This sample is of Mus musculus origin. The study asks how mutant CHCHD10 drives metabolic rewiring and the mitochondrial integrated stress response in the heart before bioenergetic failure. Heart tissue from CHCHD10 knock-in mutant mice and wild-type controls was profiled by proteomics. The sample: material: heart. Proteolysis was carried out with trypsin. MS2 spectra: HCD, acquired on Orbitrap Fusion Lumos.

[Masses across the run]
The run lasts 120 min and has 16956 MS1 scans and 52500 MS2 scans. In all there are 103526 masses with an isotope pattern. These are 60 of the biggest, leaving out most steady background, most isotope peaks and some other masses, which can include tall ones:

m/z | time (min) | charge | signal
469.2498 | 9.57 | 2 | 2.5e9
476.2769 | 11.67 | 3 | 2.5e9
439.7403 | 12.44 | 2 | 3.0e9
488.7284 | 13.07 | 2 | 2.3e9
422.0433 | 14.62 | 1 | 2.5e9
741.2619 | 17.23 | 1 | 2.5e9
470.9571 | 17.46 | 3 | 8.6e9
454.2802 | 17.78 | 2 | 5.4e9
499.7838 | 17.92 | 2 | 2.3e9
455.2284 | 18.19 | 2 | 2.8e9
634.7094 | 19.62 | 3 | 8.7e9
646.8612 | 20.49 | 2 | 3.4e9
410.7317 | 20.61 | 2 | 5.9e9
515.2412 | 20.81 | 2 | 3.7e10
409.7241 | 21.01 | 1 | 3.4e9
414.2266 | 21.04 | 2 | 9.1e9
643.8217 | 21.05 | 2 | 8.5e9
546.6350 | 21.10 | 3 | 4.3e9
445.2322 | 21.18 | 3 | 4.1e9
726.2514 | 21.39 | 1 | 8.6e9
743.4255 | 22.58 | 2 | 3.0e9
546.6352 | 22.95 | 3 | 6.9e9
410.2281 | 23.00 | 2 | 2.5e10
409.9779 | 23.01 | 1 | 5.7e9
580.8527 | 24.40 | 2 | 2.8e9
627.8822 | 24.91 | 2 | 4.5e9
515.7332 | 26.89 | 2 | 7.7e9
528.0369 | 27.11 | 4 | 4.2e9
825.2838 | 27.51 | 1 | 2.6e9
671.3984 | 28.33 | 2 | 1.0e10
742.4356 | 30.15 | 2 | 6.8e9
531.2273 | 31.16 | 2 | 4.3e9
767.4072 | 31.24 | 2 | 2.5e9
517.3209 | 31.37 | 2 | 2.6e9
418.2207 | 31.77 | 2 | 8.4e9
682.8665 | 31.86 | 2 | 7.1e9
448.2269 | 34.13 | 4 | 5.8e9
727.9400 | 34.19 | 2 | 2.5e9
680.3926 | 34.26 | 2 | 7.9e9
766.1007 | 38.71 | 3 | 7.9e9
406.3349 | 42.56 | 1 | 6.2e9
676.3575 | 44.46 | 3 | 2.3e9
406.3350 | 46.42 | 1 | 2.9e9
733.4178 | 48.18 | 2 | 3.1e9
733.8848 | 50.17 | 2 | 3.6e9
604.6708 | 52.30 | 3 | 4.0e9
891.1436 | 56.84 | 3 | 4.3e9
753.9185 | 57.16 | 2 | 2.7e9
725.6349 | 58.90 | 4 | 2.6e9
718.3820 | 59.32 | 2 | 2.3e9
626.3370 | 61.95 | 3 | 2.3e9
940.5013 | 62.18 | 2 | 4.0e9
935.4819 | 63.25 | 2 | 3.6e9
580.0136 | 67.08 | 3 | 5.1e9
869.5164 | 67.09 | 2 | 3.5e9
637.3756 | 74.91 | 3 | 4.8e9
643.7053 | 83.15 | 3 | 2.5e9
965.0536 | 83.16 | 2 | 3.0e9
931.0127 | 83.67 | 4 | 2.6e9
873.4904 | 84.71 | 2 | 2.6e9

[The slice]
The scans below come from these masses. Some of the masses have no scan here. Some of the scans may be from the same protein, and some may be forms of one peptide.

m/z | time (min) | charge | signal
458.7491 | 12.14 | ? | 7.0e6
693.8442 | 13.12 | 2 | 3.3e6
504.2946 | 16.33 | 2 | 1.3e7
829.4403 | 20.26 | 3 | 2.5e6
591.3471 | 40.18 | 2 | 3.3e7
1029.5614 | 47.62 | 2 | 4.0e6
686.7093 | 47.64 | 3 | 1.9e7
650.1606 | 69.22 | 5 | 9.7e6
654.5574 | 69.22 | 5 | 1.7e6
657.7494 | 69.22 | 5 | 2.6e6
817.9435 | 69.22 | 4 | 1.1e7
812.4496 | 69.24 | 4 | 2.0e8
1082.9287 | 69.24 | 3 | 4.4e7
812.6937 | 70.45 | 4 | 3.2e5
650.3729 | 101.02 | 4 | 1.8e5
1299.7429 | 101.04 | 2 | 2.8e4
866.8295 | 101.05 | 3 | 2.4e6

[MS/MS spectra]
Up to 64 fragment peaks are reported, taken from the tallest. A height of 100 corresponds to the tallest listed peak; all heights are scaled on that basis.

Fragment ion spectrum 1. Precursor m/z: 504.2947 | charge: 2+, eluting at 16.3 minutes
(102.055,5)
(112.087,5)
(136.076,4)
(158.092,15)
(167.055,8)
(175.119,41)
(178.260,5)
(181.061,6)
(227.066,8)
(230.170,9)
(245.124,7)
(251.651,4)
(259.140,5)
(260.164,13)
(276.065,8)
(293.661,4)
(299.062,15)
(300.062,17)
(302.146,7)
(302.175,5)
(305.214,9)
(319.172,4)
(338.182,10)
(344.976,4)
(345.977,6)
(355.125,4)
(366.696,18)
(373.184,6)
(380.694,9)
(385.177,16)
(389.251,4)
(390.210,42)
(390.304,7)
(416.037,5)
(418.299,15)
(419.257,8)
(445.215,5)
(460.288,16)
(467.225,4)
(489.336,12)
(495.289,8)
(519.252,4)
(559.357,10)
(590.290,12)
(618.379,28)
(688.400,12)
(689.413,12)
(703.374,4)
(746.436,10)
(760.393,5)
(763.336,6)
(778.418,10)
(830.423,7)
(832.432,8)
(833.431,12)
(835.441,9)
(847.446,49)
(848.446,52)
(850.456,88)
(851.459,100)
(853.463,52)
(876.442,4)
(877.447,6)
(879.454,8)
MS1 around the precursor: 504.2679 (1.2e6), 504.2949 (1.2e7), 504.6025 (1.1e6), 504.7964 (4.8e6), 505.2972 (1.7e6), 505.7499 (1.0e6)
Best candidate: (tmtpro)-IAEAGSR
Confidence: 0.99
Alternatives: none in contention
From: Catenin alpha-1 (Ctnna1, P26231) (or a close relative)
Interpreted peaks: 102.06 is imm(E), 112.09 is imm(R-17), 158.09 is y1-17, 175.12 is y1, 245.12 is y2-17, 302.15 is y3-17, 305.21 is intact tag, 319.17 is y3, 373.18 is y4-17, 390.21 is y4, 390.30 is a1, 418.30 is b1, 489.34 is b2, 495.29 is parent-18^2, 519.25 is y5, 590.29 is y6, 618.38 is b3, 689.41 is b4, 746.44 is b5

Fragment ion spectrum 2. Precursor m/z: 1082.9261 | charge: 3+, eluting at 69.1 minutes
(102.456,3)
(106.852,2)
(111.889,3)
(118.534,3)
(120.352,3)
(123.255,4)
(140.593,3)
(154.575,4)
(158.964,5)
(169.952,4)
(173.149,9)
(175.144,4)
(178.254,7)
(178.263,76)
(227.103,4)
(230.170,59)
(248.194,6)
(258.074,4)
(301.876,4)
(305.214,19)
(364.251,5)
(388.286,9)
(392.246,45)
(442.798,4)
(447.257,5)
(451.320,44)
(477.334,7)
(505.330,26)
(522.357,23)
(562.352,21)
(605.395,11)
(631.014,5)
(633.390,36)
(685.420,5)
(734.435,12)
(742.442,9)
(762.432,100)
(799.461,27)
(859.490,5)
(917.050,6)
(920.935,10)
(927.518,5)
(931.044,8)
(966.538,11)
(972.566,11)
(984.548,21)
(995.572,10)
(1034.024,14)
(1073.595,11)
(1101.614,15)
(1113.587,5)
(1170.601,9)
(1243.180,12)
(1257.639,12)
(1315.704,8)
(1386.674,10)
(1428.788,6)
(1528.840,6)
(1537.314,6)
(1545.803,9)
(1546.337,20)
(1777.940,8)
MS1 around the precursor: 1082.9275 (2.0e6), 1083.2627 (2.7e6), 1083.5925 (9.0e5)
Best candidate: (tmtpro)-SLGAEPLEVDLK(tmtpro)ESGEGQGGYAK(tmtpro)
Confidence: 0.99
Alternatives: none in contention
From: NAD(P) transhydrogenase, mitochondrial (Nnt, Q61941)
Interpreted peaks: 227.10 is internal-EP, 305.21 is intact tag, 364.25 is a1, 392.25 is b1, 451.32 is y1, 477.33 is a2, 505.33 is b2, 522.36 is y2, 562.35 is b3, 605.40 is a4, 633.39 is b4, 685.42 is y3, 734.44 is a5, 742.44 is y4, 762.43 is b5, 799.46 is y5, 859.49 is b6, 927.52 is y6, 931.04 is b12^2, 966.54 is y13^2, 972.57 is b7, 984.55 is y7, 995.57 is b13^2, 1073.60 is y15^2, 1101.61 is b8, 1113.59 is y8, 1170.60 is y9, 1243.18 is y18^2, 1257.64 is y10, 1315.70 is b10, 1386.67 is y11, 1428.79 is b11

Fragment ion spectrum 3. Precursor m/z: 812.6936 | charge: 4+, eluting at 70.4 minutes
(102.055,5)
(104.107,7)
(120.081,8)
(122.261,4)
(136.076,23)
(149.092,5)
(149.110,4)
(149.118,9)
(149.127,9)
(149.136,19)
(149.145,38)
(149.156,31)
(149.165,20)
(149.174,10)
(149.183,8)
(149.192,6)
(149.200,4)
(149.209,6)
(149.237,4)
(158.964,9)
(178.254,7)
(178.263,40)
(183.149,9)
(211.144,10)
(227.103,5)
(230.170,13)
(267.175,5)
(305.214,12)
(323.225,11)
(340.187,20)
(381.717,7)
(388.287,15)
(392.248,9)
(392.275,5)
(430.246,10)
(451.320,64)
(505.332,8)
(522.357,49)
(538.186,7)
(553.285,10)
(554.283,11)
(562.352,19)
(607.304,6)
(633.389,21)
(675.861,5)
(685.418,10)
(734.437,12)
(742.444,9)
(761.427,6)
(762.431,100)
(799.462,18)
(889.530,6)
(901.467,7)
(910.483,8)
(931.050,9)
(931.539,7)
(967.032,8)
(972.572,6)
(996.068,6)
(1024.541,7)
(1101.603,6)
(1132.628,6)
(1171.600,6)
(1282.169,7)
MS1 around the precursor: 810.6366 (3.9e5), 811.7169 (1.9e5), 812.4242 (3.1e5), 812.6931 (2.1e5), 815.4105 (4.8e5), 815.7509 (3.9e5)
Relative to scan 2, this peptide measures about 0.99 Da heavier. The peaks in common include that scan's b7, b8, b12^2, y1, y2, y3, y4 and y5. Moved by the same mass, divided by the ion's charge: that scan's y9 to 1171.60, y13^2 to 967.03.
Best candidate: (tmtpro)-SLGAEPLEVDLK(tmtpro)ESGEGQ(deam)GGYAK(tmtpro)
Confidence: 0.85
Alternatives: none in contention
From: NAD(P) transhydrogenase, mitochondrial (Nnt, Q61941)
Interpreted peaks: 102.06 is imm(E), 136.08 is imm(Y), 183.15 is internal-PL-28, 211.14 is internal-PL, 227.10 is internal-EP, 305.21 is intact tag, 340.19 is internal-EPL, 392.25 is b1, 451.32 is y1, 505.33 is b2, 522.36 is y2, 554.28 is internal-PLEVD, 562.35 is b3, 633.39 is b4, 685.42 is y3, 734.44 is a5, 742.44 is y4, 762.43 is b5, 799.46 is y5, 901.47 is y12-18^2, 910.48 is y12^2, 931.05 is b12^2, 967.03 is y13^2, 972.57 is b7, 1024.54 is y14^2, 1101.60 is b8, 1171.60 is y9, 1282.17 is b20^2

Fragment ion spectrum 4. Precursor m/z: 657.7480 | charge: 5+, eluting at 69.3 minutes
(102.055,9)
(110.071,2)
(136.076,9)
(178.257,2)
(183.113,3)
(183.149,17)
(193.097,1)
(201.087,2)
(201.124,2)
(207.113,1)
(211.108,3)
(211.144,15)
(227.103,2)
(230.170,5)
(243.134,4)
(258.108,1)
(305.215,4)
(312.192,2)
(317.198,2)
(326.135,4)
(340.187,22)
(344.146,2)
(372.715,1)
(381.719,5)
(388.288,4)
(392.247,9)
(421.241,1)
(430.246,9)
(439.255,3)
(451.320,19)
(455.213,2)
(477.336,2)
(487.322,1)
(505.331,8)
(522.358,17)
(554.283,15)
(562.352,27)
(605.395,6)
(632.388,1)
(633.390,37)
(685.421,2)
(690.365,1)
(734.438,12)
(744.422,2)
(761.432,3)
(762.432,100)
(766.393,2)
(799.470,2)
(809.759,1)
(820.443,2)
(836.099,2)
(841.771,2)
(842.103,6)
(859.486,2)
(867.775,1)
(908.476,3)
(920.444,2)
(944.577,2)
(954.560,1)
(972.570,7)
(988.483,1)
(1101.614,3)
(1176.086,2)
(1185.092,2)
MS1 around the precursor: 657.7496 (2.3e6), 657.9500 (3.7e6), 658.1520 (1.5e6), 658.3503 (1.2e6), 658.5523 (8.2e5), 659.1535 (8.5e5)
Compared with scan 2, this peptide measures about 37.95 Da heavier. Recurring here: scan 2's b5, b6, b7, b8, y1, y2, y3 and y5.
Best candidate: (tmtpro)-SLGAEPLEVDLK(tmtpro)ESGEGQGGYAK(tmtpro) with a calcium ion in place of two protons (+37.947 Da) (unlocalised)
Confidence: 0.90
Alternatives: none in contention
From: NAD(P) transhydrogenase, mitochondrial (Nnt, Q61941)
Interpreted peaks: 102.06 is imm(E), 136.08 is imm(Y), 183.15 is internal-PL-28, 201.09 is internal-AE, 211.14 is internal-PL, 227.10 is internal-EP, 243.13 is internal-LE, 258.11 is internal-GAE, 305.22 is intact tag, 340.19 is internal-EPL, 392.25 is b1, 439.26 is internal-PLEV, 451.32 is y1, 477.34 is a2, 487.32 is b2-18, 505.33 is b2, 522.36 is y2, 562.35 is b3, 605.40 is a4, 633.39 is b4, 685.42 is y3, 734.44 is a5, 744.42 is b5-18, 762.43 is b5, 799.47 is y5, 841.77 is y18^3, 842.10 is y18^3+i, 859.49 is b6, 944.58 is a7, 954.56 is b7-18, 972.57 is b7, 1101.61 is b8

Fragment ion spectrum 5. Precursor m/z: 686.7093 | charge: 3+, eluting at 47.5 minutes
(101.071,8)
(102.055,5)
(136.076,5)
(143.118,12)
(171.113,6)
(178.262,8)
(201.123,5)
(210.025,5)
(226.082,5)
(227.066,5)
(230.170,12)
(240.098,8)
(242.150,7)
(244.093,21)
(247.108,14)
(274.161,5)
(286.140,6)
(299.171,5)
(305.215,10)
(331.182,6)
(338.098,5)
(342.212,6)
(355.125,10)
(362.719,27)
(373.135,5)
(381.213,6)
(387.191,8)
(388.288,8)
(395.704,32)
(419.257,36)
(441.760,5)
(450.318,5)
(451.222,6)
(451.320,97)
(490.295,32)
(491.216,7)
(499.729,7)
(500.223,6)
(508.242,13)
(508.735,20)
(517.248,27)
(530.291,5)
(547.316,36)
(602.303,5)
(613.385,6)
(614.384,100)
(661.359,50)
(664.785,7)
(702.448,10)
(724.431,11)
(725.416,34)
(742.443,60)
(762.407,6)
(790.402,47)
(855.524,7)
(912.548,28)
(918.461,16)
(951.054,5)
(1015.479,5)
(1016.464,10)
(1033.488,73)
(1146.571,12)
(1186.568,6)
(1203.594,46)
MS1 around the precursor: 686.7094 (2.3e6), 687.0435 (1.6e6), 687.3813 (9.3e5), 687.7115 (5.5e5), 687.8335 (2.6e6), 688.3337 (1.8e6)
Best candidate: (tmtpro)-NAGNEQDLGIQYK(tmtpro)
Confidence: 0.99
Alternatives: none in contention
From: Catenin alpha-1 (Ctnna1, P26231)
Interpreted peaks: 101.07 is imm(Q), 102.06 is imm(E), 136.08 is imm(Y), 143.12 is internal-LG-28, 171.11 is internal-LG, 226.08 is internal-NE-18, 242.15 is internal-IQ, 244.09 is internal-NE, 286.14 is internal-DLG, 299.17 is internal-GIQ, 305.22 is intact tag, 355.13 is internal-EQD-18, 373.14 is internal-EQD, 419.26 is b1, 451.32 is y1, 490.30 is b2, 530.29 is b3-17, 547.32 is b3, 614.38 is y2, 661.36 is b4, 724.43 is y3-18, 725.42 is y3-17, 742.44 is y3, 762.41 is a5, 790.40 is b5, 855.52 is y4, 912.55 is y5, 918.46 is b6, 1015.48 is b7-18, 1016.46 is b7-17, 1033.49 is b7, 1146.57 is b8, 1186.57 is b9-17, 1203.59 is b9

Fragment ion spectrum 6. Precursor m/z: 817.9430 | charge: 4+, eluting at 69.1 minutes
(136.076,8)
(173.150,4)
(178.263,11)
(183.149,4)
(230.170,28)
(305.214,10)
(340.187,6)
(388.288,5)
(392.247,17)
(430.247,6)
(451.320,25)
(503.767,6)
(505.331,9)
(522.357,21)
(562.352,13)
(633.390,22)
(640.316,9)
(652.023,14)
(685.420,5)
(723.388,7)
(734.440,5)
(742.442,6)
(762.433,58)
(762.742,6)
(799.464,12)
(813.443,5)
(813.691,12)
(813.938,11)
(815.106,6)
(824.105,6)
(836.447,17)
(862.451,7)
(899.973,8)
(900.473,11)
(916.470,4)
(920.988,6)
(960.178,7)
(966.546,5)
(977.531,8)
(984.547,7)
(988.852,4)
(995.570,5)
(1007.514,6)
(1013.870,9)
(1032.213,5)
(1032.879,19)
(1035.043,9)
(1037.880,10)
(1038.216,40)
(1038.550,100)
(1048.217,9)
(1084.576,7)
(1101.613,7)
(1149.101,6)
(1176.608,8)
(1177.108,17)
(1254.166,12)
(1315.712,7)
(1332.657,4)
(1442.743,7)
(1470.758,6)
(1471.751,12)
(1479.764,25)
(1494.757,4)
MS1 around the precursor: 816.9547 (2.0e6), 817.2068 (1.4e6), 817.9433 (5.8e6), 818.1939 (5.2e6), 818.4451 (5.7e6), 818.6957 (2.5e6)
Relative to scan 2, the neutral mass is about 21.99 Da heavier. The peaks in common include scan 2's b10, b13^2, y1, y2, y3, y4, y5 and y7. Moved by the same mass, divided by the ion's charge: that scan's y13^2 to 977.53, y15^2 to 1084.58, y18^2 to 1254.17.
Best candidate: (tmtpro)-SLGAEPLEVDLK(tmtpro)ESGEGQGGYAK(tmtpro) with a sodium ion in place of a proton (+21.982 Da) (unlocalised)
Confidence: 0.90
Alternatives: none in contention
From: NAD(P) transhydrogenase, mitochondrial (Nnt, Q61941)
Interpreted peaks: 136.08 is imm(Y), 305.21 is intact tag, 340.19 is internal-EPL, 392.25 is b1, 451.32 is y1, 505.33 is b2, 522.36 is y2, 562.35 is b3, 633.39 is b4, 640.32 is y10^2, 652.02 is y13^3, 685.42 is y3, 723.39 is y15^3, 734.44 is a5, 742.44 is y4, 762.43 is b5, 799.46 is y5, 813.44 is parent-18^4, 813.69 is parent-17^4, 813.94 is parent-17^4+i, 836.45 is y18^3, 920.99 is y12^2, 977.53 is y13^2, 984.55 is y7, 995.57 is b13^2, 1035.04 is y14^2, 1084.58 is y15^2, 1101.61 is b8, 1149.10 is y16^2, 1254.17 is y18^2, 1315.71 is b10

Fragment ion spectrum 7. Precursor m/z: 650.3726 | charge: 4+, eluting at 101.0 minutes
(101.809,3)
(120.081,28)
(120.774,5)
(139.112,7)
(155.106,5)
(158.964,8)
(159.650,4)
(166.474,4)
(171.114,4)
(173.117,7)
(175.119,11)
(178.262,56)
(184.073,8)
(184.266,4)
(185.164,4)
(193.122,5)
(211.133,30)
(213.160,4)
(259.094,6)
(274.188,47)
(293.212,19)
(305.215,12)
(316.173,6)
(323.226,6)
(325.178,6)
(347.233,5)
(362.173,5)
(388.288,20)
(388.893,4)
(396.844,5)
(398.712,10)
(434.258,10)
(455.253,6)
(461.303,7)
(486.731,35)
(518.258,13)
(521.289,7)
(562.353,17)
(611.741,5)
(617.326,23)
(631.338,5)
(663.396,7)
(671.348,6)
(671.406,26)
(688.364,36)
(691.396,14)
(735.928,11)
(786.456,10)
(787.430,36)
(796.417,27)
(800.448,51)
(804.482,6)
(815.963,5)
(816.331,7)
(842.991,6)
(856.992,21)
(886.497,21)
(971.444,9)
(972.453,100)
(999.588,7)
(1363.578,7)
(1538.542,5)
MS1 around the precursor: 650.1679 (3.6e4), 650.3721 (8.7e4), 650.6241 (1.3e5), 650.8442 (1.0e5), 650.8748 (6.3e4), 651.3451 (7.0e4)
Best candidate: (tmtpro)-ESQFLK(tmtpro)EELVVAVEDVR
Confidence: 0.99
Alternatives: none in contention
From: Catenin alpha-1 (Ctnna1, P26231)
Interpreted peaks: 120.08 is imm(F), 171.11 is internal-VA, 175.12 is y1, 185.16 is internal-LV-28, 213.16 is internal-LV, 259.09 is internal-EE, 274.19 is y2, 305.22 is intact tag, 434.26 is b1, 518.26 is y4, 521.29 is b2, 562.35 is internal-K(tmtpro)E, 617.33 is y5, 631.34 is b3-18, 671.41 is b6^2, 688.36 is y6, 691.40 is internal-K(tmtpro)EE, 735.93 is b7^2, 787.43 is y7, 796.42 is b4, 800.45 is b8^2, 804.48 is internal-LK(tmtpro)EE, 856.99 is b9^2, 886.50 is y8, 999.59 is y9

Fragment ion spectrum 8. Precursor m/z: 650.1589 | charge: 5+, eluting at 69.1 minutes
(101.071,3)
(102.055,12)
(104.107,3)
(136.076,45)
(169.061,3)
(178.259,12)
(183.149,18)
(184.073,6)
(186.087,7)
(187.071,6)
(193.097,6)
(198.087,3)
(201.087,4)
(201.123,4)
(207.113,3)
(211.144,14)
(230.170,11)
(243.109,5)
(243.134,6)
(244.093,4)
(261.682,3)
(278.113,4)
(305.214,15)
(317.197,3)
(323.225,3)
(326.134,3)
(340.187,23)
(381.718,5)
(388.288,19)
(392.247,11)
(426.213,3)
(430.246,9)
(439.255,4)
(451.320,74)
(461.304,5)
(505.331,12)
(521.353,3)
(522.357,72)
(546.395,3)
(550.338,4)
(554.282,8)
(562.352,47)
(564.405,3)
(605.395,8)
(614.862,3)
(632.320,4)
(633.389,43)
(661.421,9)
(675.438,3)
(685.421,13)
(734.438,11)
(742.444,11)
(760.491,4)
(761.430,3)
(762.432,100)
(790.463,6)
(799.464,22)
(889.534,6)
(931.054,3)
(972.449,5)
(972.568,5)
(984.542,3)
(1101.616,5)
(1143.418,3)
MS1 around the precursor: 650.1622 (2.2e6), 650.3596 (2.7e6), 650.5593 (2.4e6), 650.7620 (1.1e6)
Same neutral mass as scan 2, at another charge and at about the same time. Shared peaks include that scan's b8, b12^2, y1, y2, y3, y4, y5 and y7.
Best candidate: (tmtpro)-SLGAEPLEVDLK(tmtpro)ESGEGQGGYAK(tmtpro)
Confidence: 0.99
Alternatives: none in contention
From: NAD(P) transhydrogenase, mitochondrial (Nnt, Q61941)
Interpreted peaks: 101.07 is imm(Q), 102.06 is imm(E), 136.08 is imm(Y), 169.06 is internal-GE-18, 183.15 is internal-PL-28, 186.09 is internal-GQ, 187.07 is internal-GE, 201.09 is internal-AE, 211.14 is internal-PL, 243.11 is internal-GQG, 243.13 is internal-LE, 244.09 is internal-GEG, 261.68 is y2^2, 278.11 is internal-GGY, 305.21 is intact tag, 340.19 is internal-EPL, 392.25 is b1, 439.26 is internal-PLEV, 451.32 is y1, 505.33 is b2, 522.36 is y2, 546.40 is internal-LK(tmtpro), 554.28 is internal-PLEVD, 562.35 is b3, 605.40 is a4, 633.39 is b4, 661.42 is internal-DLK(tmtpro), 675.44 is internal-LK(tmtpro)E, 685.42 is y3, 734.44 is a5, 742.44 is y4, 760.49 is internal-VDLK(tmtpro), 762.43 is b5, 790.46 is internal-DLK(tmtpro)E, 799.46 is y5, 931.05 is b12^2, 972.57 is b7, 984.54 is y7, 1101.62 is b8

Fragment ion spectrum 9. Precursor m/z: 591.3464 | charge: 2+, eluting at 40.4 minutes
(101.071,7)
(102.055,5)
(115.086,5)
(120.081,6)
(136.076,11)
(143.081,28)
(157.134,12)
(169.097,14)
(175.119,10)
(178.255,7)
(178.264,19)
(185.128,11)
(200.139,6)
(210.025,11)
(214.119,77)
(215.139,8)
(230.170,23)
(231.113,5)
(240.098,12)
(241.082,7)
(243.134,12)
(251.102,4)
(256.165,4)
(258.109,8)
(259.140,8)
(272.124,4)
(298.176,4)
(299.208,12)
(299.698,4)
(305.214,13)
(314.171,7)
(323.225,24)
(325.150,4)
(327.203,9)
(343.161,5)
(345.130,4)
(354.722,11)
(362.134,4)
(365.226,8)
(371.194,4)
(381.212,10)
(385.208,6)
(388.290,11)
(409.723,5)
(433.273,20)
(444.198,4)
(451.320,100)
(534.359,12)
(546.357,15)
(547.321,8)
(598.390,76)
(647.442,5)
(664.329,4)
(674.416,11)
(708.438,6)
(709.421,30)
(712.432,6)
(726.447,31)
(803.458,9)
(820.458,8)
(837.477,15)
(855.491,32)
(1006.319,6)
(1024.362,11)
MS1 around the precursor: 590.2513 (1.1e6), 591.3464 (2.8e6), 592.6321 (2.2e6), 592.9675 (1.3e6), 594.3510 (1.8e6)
Best candidate: AAALEQFK(tmtpro)
Confidence: 0.99
Alternatives: none in contention
From: NAD(P) transhydrogenase, mitochondrial (Nnt, Q61941)
Interpreted peaks: 101.07 is imm(Q), 102.06 is imm(E), 115.09 is a2, 120.08 is imm(F), 143.08 is b2, 157.13 is internal-AL-28, 185.13 is internal-AL, 214.12 is b3, 215.14 is internal-LE-28, 240.10 is internal-EQ-18, 243.13 is internal-LE, 256.17 is internal-AAL, 258.11 is internal-EQ, 299.21 is a4, 305.21 is intact tag, 314.17 is internal-ALE, 327.20 is b4, 371.19 is internal-LEQ, 385.21 is internal-AALE, 451.32 is y1, 598.39 is y2, 708.44 is y3-18, 709.42 is y3-17, 726.45 is y3, 837.48 is y4-18, 855.49 is y4

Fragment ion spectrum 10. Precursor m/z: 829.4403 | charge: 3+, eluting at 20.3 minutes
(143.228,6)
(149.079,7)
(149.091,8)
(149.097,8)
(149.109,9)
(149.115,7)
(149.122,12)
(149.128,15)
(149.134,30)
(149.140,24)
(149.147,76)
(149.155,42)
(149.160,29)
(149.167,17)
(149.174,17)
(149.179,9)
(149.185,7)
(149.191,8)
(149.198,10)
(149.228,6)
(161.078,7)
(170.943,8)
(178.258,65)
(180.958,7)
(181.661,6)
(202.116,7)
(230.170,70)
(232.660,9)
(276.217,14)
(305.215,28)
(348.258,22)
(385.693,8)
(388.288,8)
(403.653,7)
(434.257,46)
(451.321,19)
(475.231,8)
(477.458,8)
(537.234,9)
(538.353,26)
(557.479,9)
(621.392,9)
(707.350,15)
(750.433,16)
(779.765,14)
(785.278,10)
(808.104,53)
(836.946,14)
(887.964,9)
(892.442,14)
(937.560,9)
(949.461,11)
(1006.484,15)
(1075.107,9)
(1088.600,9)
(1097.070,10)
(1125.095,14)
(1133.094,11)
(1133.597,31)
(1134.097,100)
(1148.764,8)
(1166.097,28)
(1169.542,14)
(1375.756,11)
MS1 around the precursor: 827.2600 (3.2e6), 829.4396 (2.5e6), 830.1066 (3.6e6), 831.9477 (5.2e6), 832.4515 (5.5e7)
Best candidate: (tmtpro)-ESGEGQGGYAK(tmtpro)EM(ox)SK(tmtpro)
Confidence: 0.90
Alternatives: none in contention
From: NAD(P) transhydrogenase, mitochondrial (Nnt, Q61941)
Interpreted peaks: 305.22 is intact tag, 434.26 is b1, 451.32 is y1, 538.35 is y2, 621.39 is y3-64, 707.35 is b4, 750.43 is y4-64, 808.10 is parent-64^3, 836.95 is b11^2, 892.44 is b6, 949.46 is b7, 1006.48 is b8, 1169.54 is b9

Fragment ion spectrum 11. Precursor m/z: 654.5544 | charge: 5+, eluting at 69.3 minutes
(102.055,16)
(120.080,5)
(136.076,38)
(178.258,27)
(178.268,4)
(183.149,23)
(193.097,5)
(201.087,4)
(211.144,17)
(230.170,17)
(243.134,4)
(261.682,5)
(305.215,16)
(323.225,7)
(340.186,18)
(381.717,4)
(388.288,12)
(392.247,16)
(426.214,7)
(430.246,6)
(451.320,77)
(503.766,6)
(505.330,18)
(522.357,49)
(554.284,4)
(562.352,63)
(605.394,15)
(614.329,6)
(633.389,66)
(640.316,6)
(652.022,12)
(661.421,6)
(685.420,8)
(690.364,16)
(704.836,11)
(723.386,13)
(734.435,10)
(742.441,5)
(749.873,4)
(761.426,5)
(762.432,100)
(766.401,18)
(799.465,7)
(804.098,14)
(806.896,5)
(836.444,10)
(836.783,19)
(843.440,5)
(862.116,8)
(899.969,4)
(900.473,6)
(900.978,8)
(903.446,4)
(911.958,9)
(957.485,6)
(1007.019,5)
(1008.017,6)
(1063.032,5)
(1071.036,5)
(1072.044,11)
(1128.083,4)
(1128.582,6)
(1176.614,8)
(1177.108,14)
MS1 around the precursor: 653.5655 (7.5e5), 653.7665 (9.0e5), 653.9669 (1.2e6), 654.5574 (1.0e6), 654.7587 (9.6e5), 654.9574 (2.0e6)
The same neutral mass as scan 6, at another charge and at about the same time. Shared peaks include scan 6's y2, y3, y4, y5, y10^2, y13^3, y15^3 and y18^3.
Best candidate: (tmtpro)-SLGAEPLEVDLK(tmtpro)ESGEGQGGYAK(tmtpro) and a sodium ion in place of a proton (+21.982 Da), position not fixed by the fragments
Confidence: 0.90
Alternatives: none in contention
From: NAD(P) transhydrogenase, mitochondrial (Nnt, Q61941)
Interpreted peaks: 102.06 is imm(E), 136.08 is imm(Y), 183.15 is internal-PL-28, 201.09 is internal-AE, 211.14 is internal-PL, 243.13 is internal-LE, 261.68 is y2^2, 305.22 is intact tag, 340.19 is internal-EPL, 392.25 is b1, 451.32 is y1, 505.33 is b2, 522.36 is y2, 554.28 is internal-PLEVD, 562.35 is b3, 605.39 is a4, 614.33 is y12^3, 633.39 is b4, 640.32 is y10^2, 652.02 is y13^3, 661.42 is internal-DLK(tmtpro), 685.42 is y3, 690.36 is y14^3, 704.84 is y11^2, 723.39 is y15^3, 734.44 is a5, 742.44 is y4, 762.43 is b5, 766.40 is y16^3, 799.47 is y5, 804.10 is y17^3, 836.44 is y18^3, 836.78 is y18^3+i

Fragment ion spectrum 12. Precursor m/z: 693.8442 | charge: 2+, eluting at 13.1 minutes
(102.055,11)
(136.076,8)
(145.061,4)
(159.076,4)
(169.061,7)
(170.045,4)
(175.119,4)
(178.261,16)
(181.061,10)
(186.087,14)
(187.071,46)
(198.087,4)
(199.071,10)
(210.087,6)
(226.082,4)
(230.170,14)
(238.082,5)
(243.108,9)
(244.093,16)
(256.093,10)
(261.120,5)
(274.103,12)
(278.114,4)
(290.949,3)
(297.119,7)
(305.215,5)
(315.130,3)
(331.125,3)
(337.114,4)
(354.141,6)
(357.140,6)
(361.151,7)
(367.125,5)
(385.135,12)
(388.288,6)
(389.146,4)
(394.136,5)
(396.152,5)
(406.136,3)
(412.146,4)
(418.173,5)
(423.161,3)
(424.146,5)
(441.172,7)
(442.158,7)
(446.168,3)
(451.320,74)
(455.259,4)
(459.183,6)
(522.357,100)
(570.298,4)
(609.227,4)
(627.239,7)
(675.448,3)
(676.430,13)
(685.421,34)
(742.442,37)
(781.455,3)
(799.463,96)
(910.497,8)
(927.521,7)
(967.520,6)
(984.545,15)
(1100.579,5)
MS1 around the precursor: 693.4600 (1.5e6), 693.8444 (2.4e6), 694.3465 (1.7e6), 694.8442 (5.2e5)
Compared with scan 2, the neutral mass is about 1860.08 Da lighter. Recurring here: that scan's y1, y2, y3, y4, y5, y6 and y7.
Best candidate: ESGEGQGGYAK(tmtpro)
Confidence: 0.98
Alternatives: none in contention
From: NAD(P) transhydrogenase, mitochondrial (Nnt, Q61941)
Interpreted peaks: 102.06 is a1, 136.08 is imm(Y), 145.06 is internal-SG, 159.08 is internal-GE-28, 169.06 is internal-GE-18, 186.09 is internal-GQ, 187.07 is internal-GE, 199.07 is b2-18, 226.08 is internal-GEG-18, 243.11 is internal-GQG, 244.09 is internal-GEG, 256.09 is b3-18, 274.10 is b3, 278.11 is internal-GGY, 297.12 is internal-EGQ-18, 305.22 is intact tag, 315.13 is internal-EGQ, 331.13 is internal-SGEG, 385.14 is b4-18, 442.16 is b5-18, 451.32 is y1, 522.36 is y2, 627.24 is b7-18, 685.42 is y3, 742.44 is y4, 799.46 is y5, 910.50 is y6-17, 927.52 is y6, 967.52 is y7-17, 984.55 is y7

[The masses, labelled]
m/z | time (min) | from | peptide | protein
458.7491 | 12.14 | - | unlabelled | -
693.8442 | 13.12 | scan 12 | ESGEGQGGYAK(tmtpro) | Nnt
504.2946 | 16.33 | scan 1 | (tmtpro)-IAEAGSR | Ctnna1 (or a close relative)
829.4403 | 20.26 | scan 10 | (tmtpro)-ESGEGQGGYAK(tmtpro)EM(ox)SK(tmtpro) | Nnt
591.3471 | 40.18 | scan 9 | AAALEQFK(tmtpro) | Nnt
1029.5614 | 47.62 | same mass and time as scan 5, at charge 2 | (tmtpro)-NAGNEQDLGIQYK(tmtpro) | Ctnna1
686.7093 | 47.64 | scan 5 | (tmtpro)-NAGNEQDLGIQYK(tmtpro) | Ctnna1
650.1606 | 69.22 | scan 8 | (tmtpro)-SLGAEPLEVDLK(tmtpro)ESGEGQGGYAK(tmtpro) | Nnt
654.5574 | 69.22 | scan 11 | (tmtpro)-SLGAEPLEVDLK(tmtpro)ESGEGQGGYAK(tmtpro) with a sodium ion in place of a proton (+21.982 Da); the site is not settled | Nnt
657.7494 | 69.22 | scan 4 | (tmtpro)-SLGAEPLEVDLK(tmtpro)ESGEGQGGYAK(tmtpro), carrying a calcium ion in place of two protons (+37.947 Da) at an undetermined site | Nnt
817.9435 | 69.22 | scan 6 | (tmtpro)-SLGAEPLEVDLK(tmtpro)ESGEGQGGYAK(tmtpro) plus a sodium ion in place of a proton (+21.982 Da), site not determined | Nnt
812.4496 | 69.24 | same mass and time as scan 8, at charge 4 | (tmtpro)-SLGAEPLEVDLK(tmtpro)ESGEGQGGYAK(tmtpro) | Nnt
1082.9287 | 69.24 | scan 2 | (tmtpro)-SLGAEPLEVDLK(tmtpro)ESGEGQGGYAK(tmtpro) | Nnt
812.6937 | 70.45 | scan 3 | (tmtpro)-SLGAEPLEVDLK(tmtpro)ESGEGQ(deam)GGYAK(tmtpro) | Nnt
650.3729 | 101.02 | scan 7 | (tmtpro)-ESQFLK(tmtpro)EELVVAVEDVR | Ctnna1
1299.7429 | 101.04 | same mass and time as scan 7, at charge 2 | (tmtpro)-ESQFLK(tmtpro)EELVVAVEDVR | Ctnna1
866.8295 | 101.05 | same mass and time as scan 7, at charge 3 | (tmtpro)-ESQFLK(tmtpro)EELVVAVEDVR | Ctnna1

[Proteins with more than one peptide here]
- Scans 1, 5 and 7: 3 peptides of Catenin alpha-1 (Ctnna1, P26231). These scans cover residues 82-98, 166-178 and 749-755 of its 906 residues. 1 of the peptides could also come from a close relative.
- Scans 2, 3, 4, 6, 8, 9, 10, 11 and 12: 4 peptides of NAD(P) transhydrogenase, mitochondrial (Nnt, Q61941). These scans cover residues 260-294 of its 1086 residues.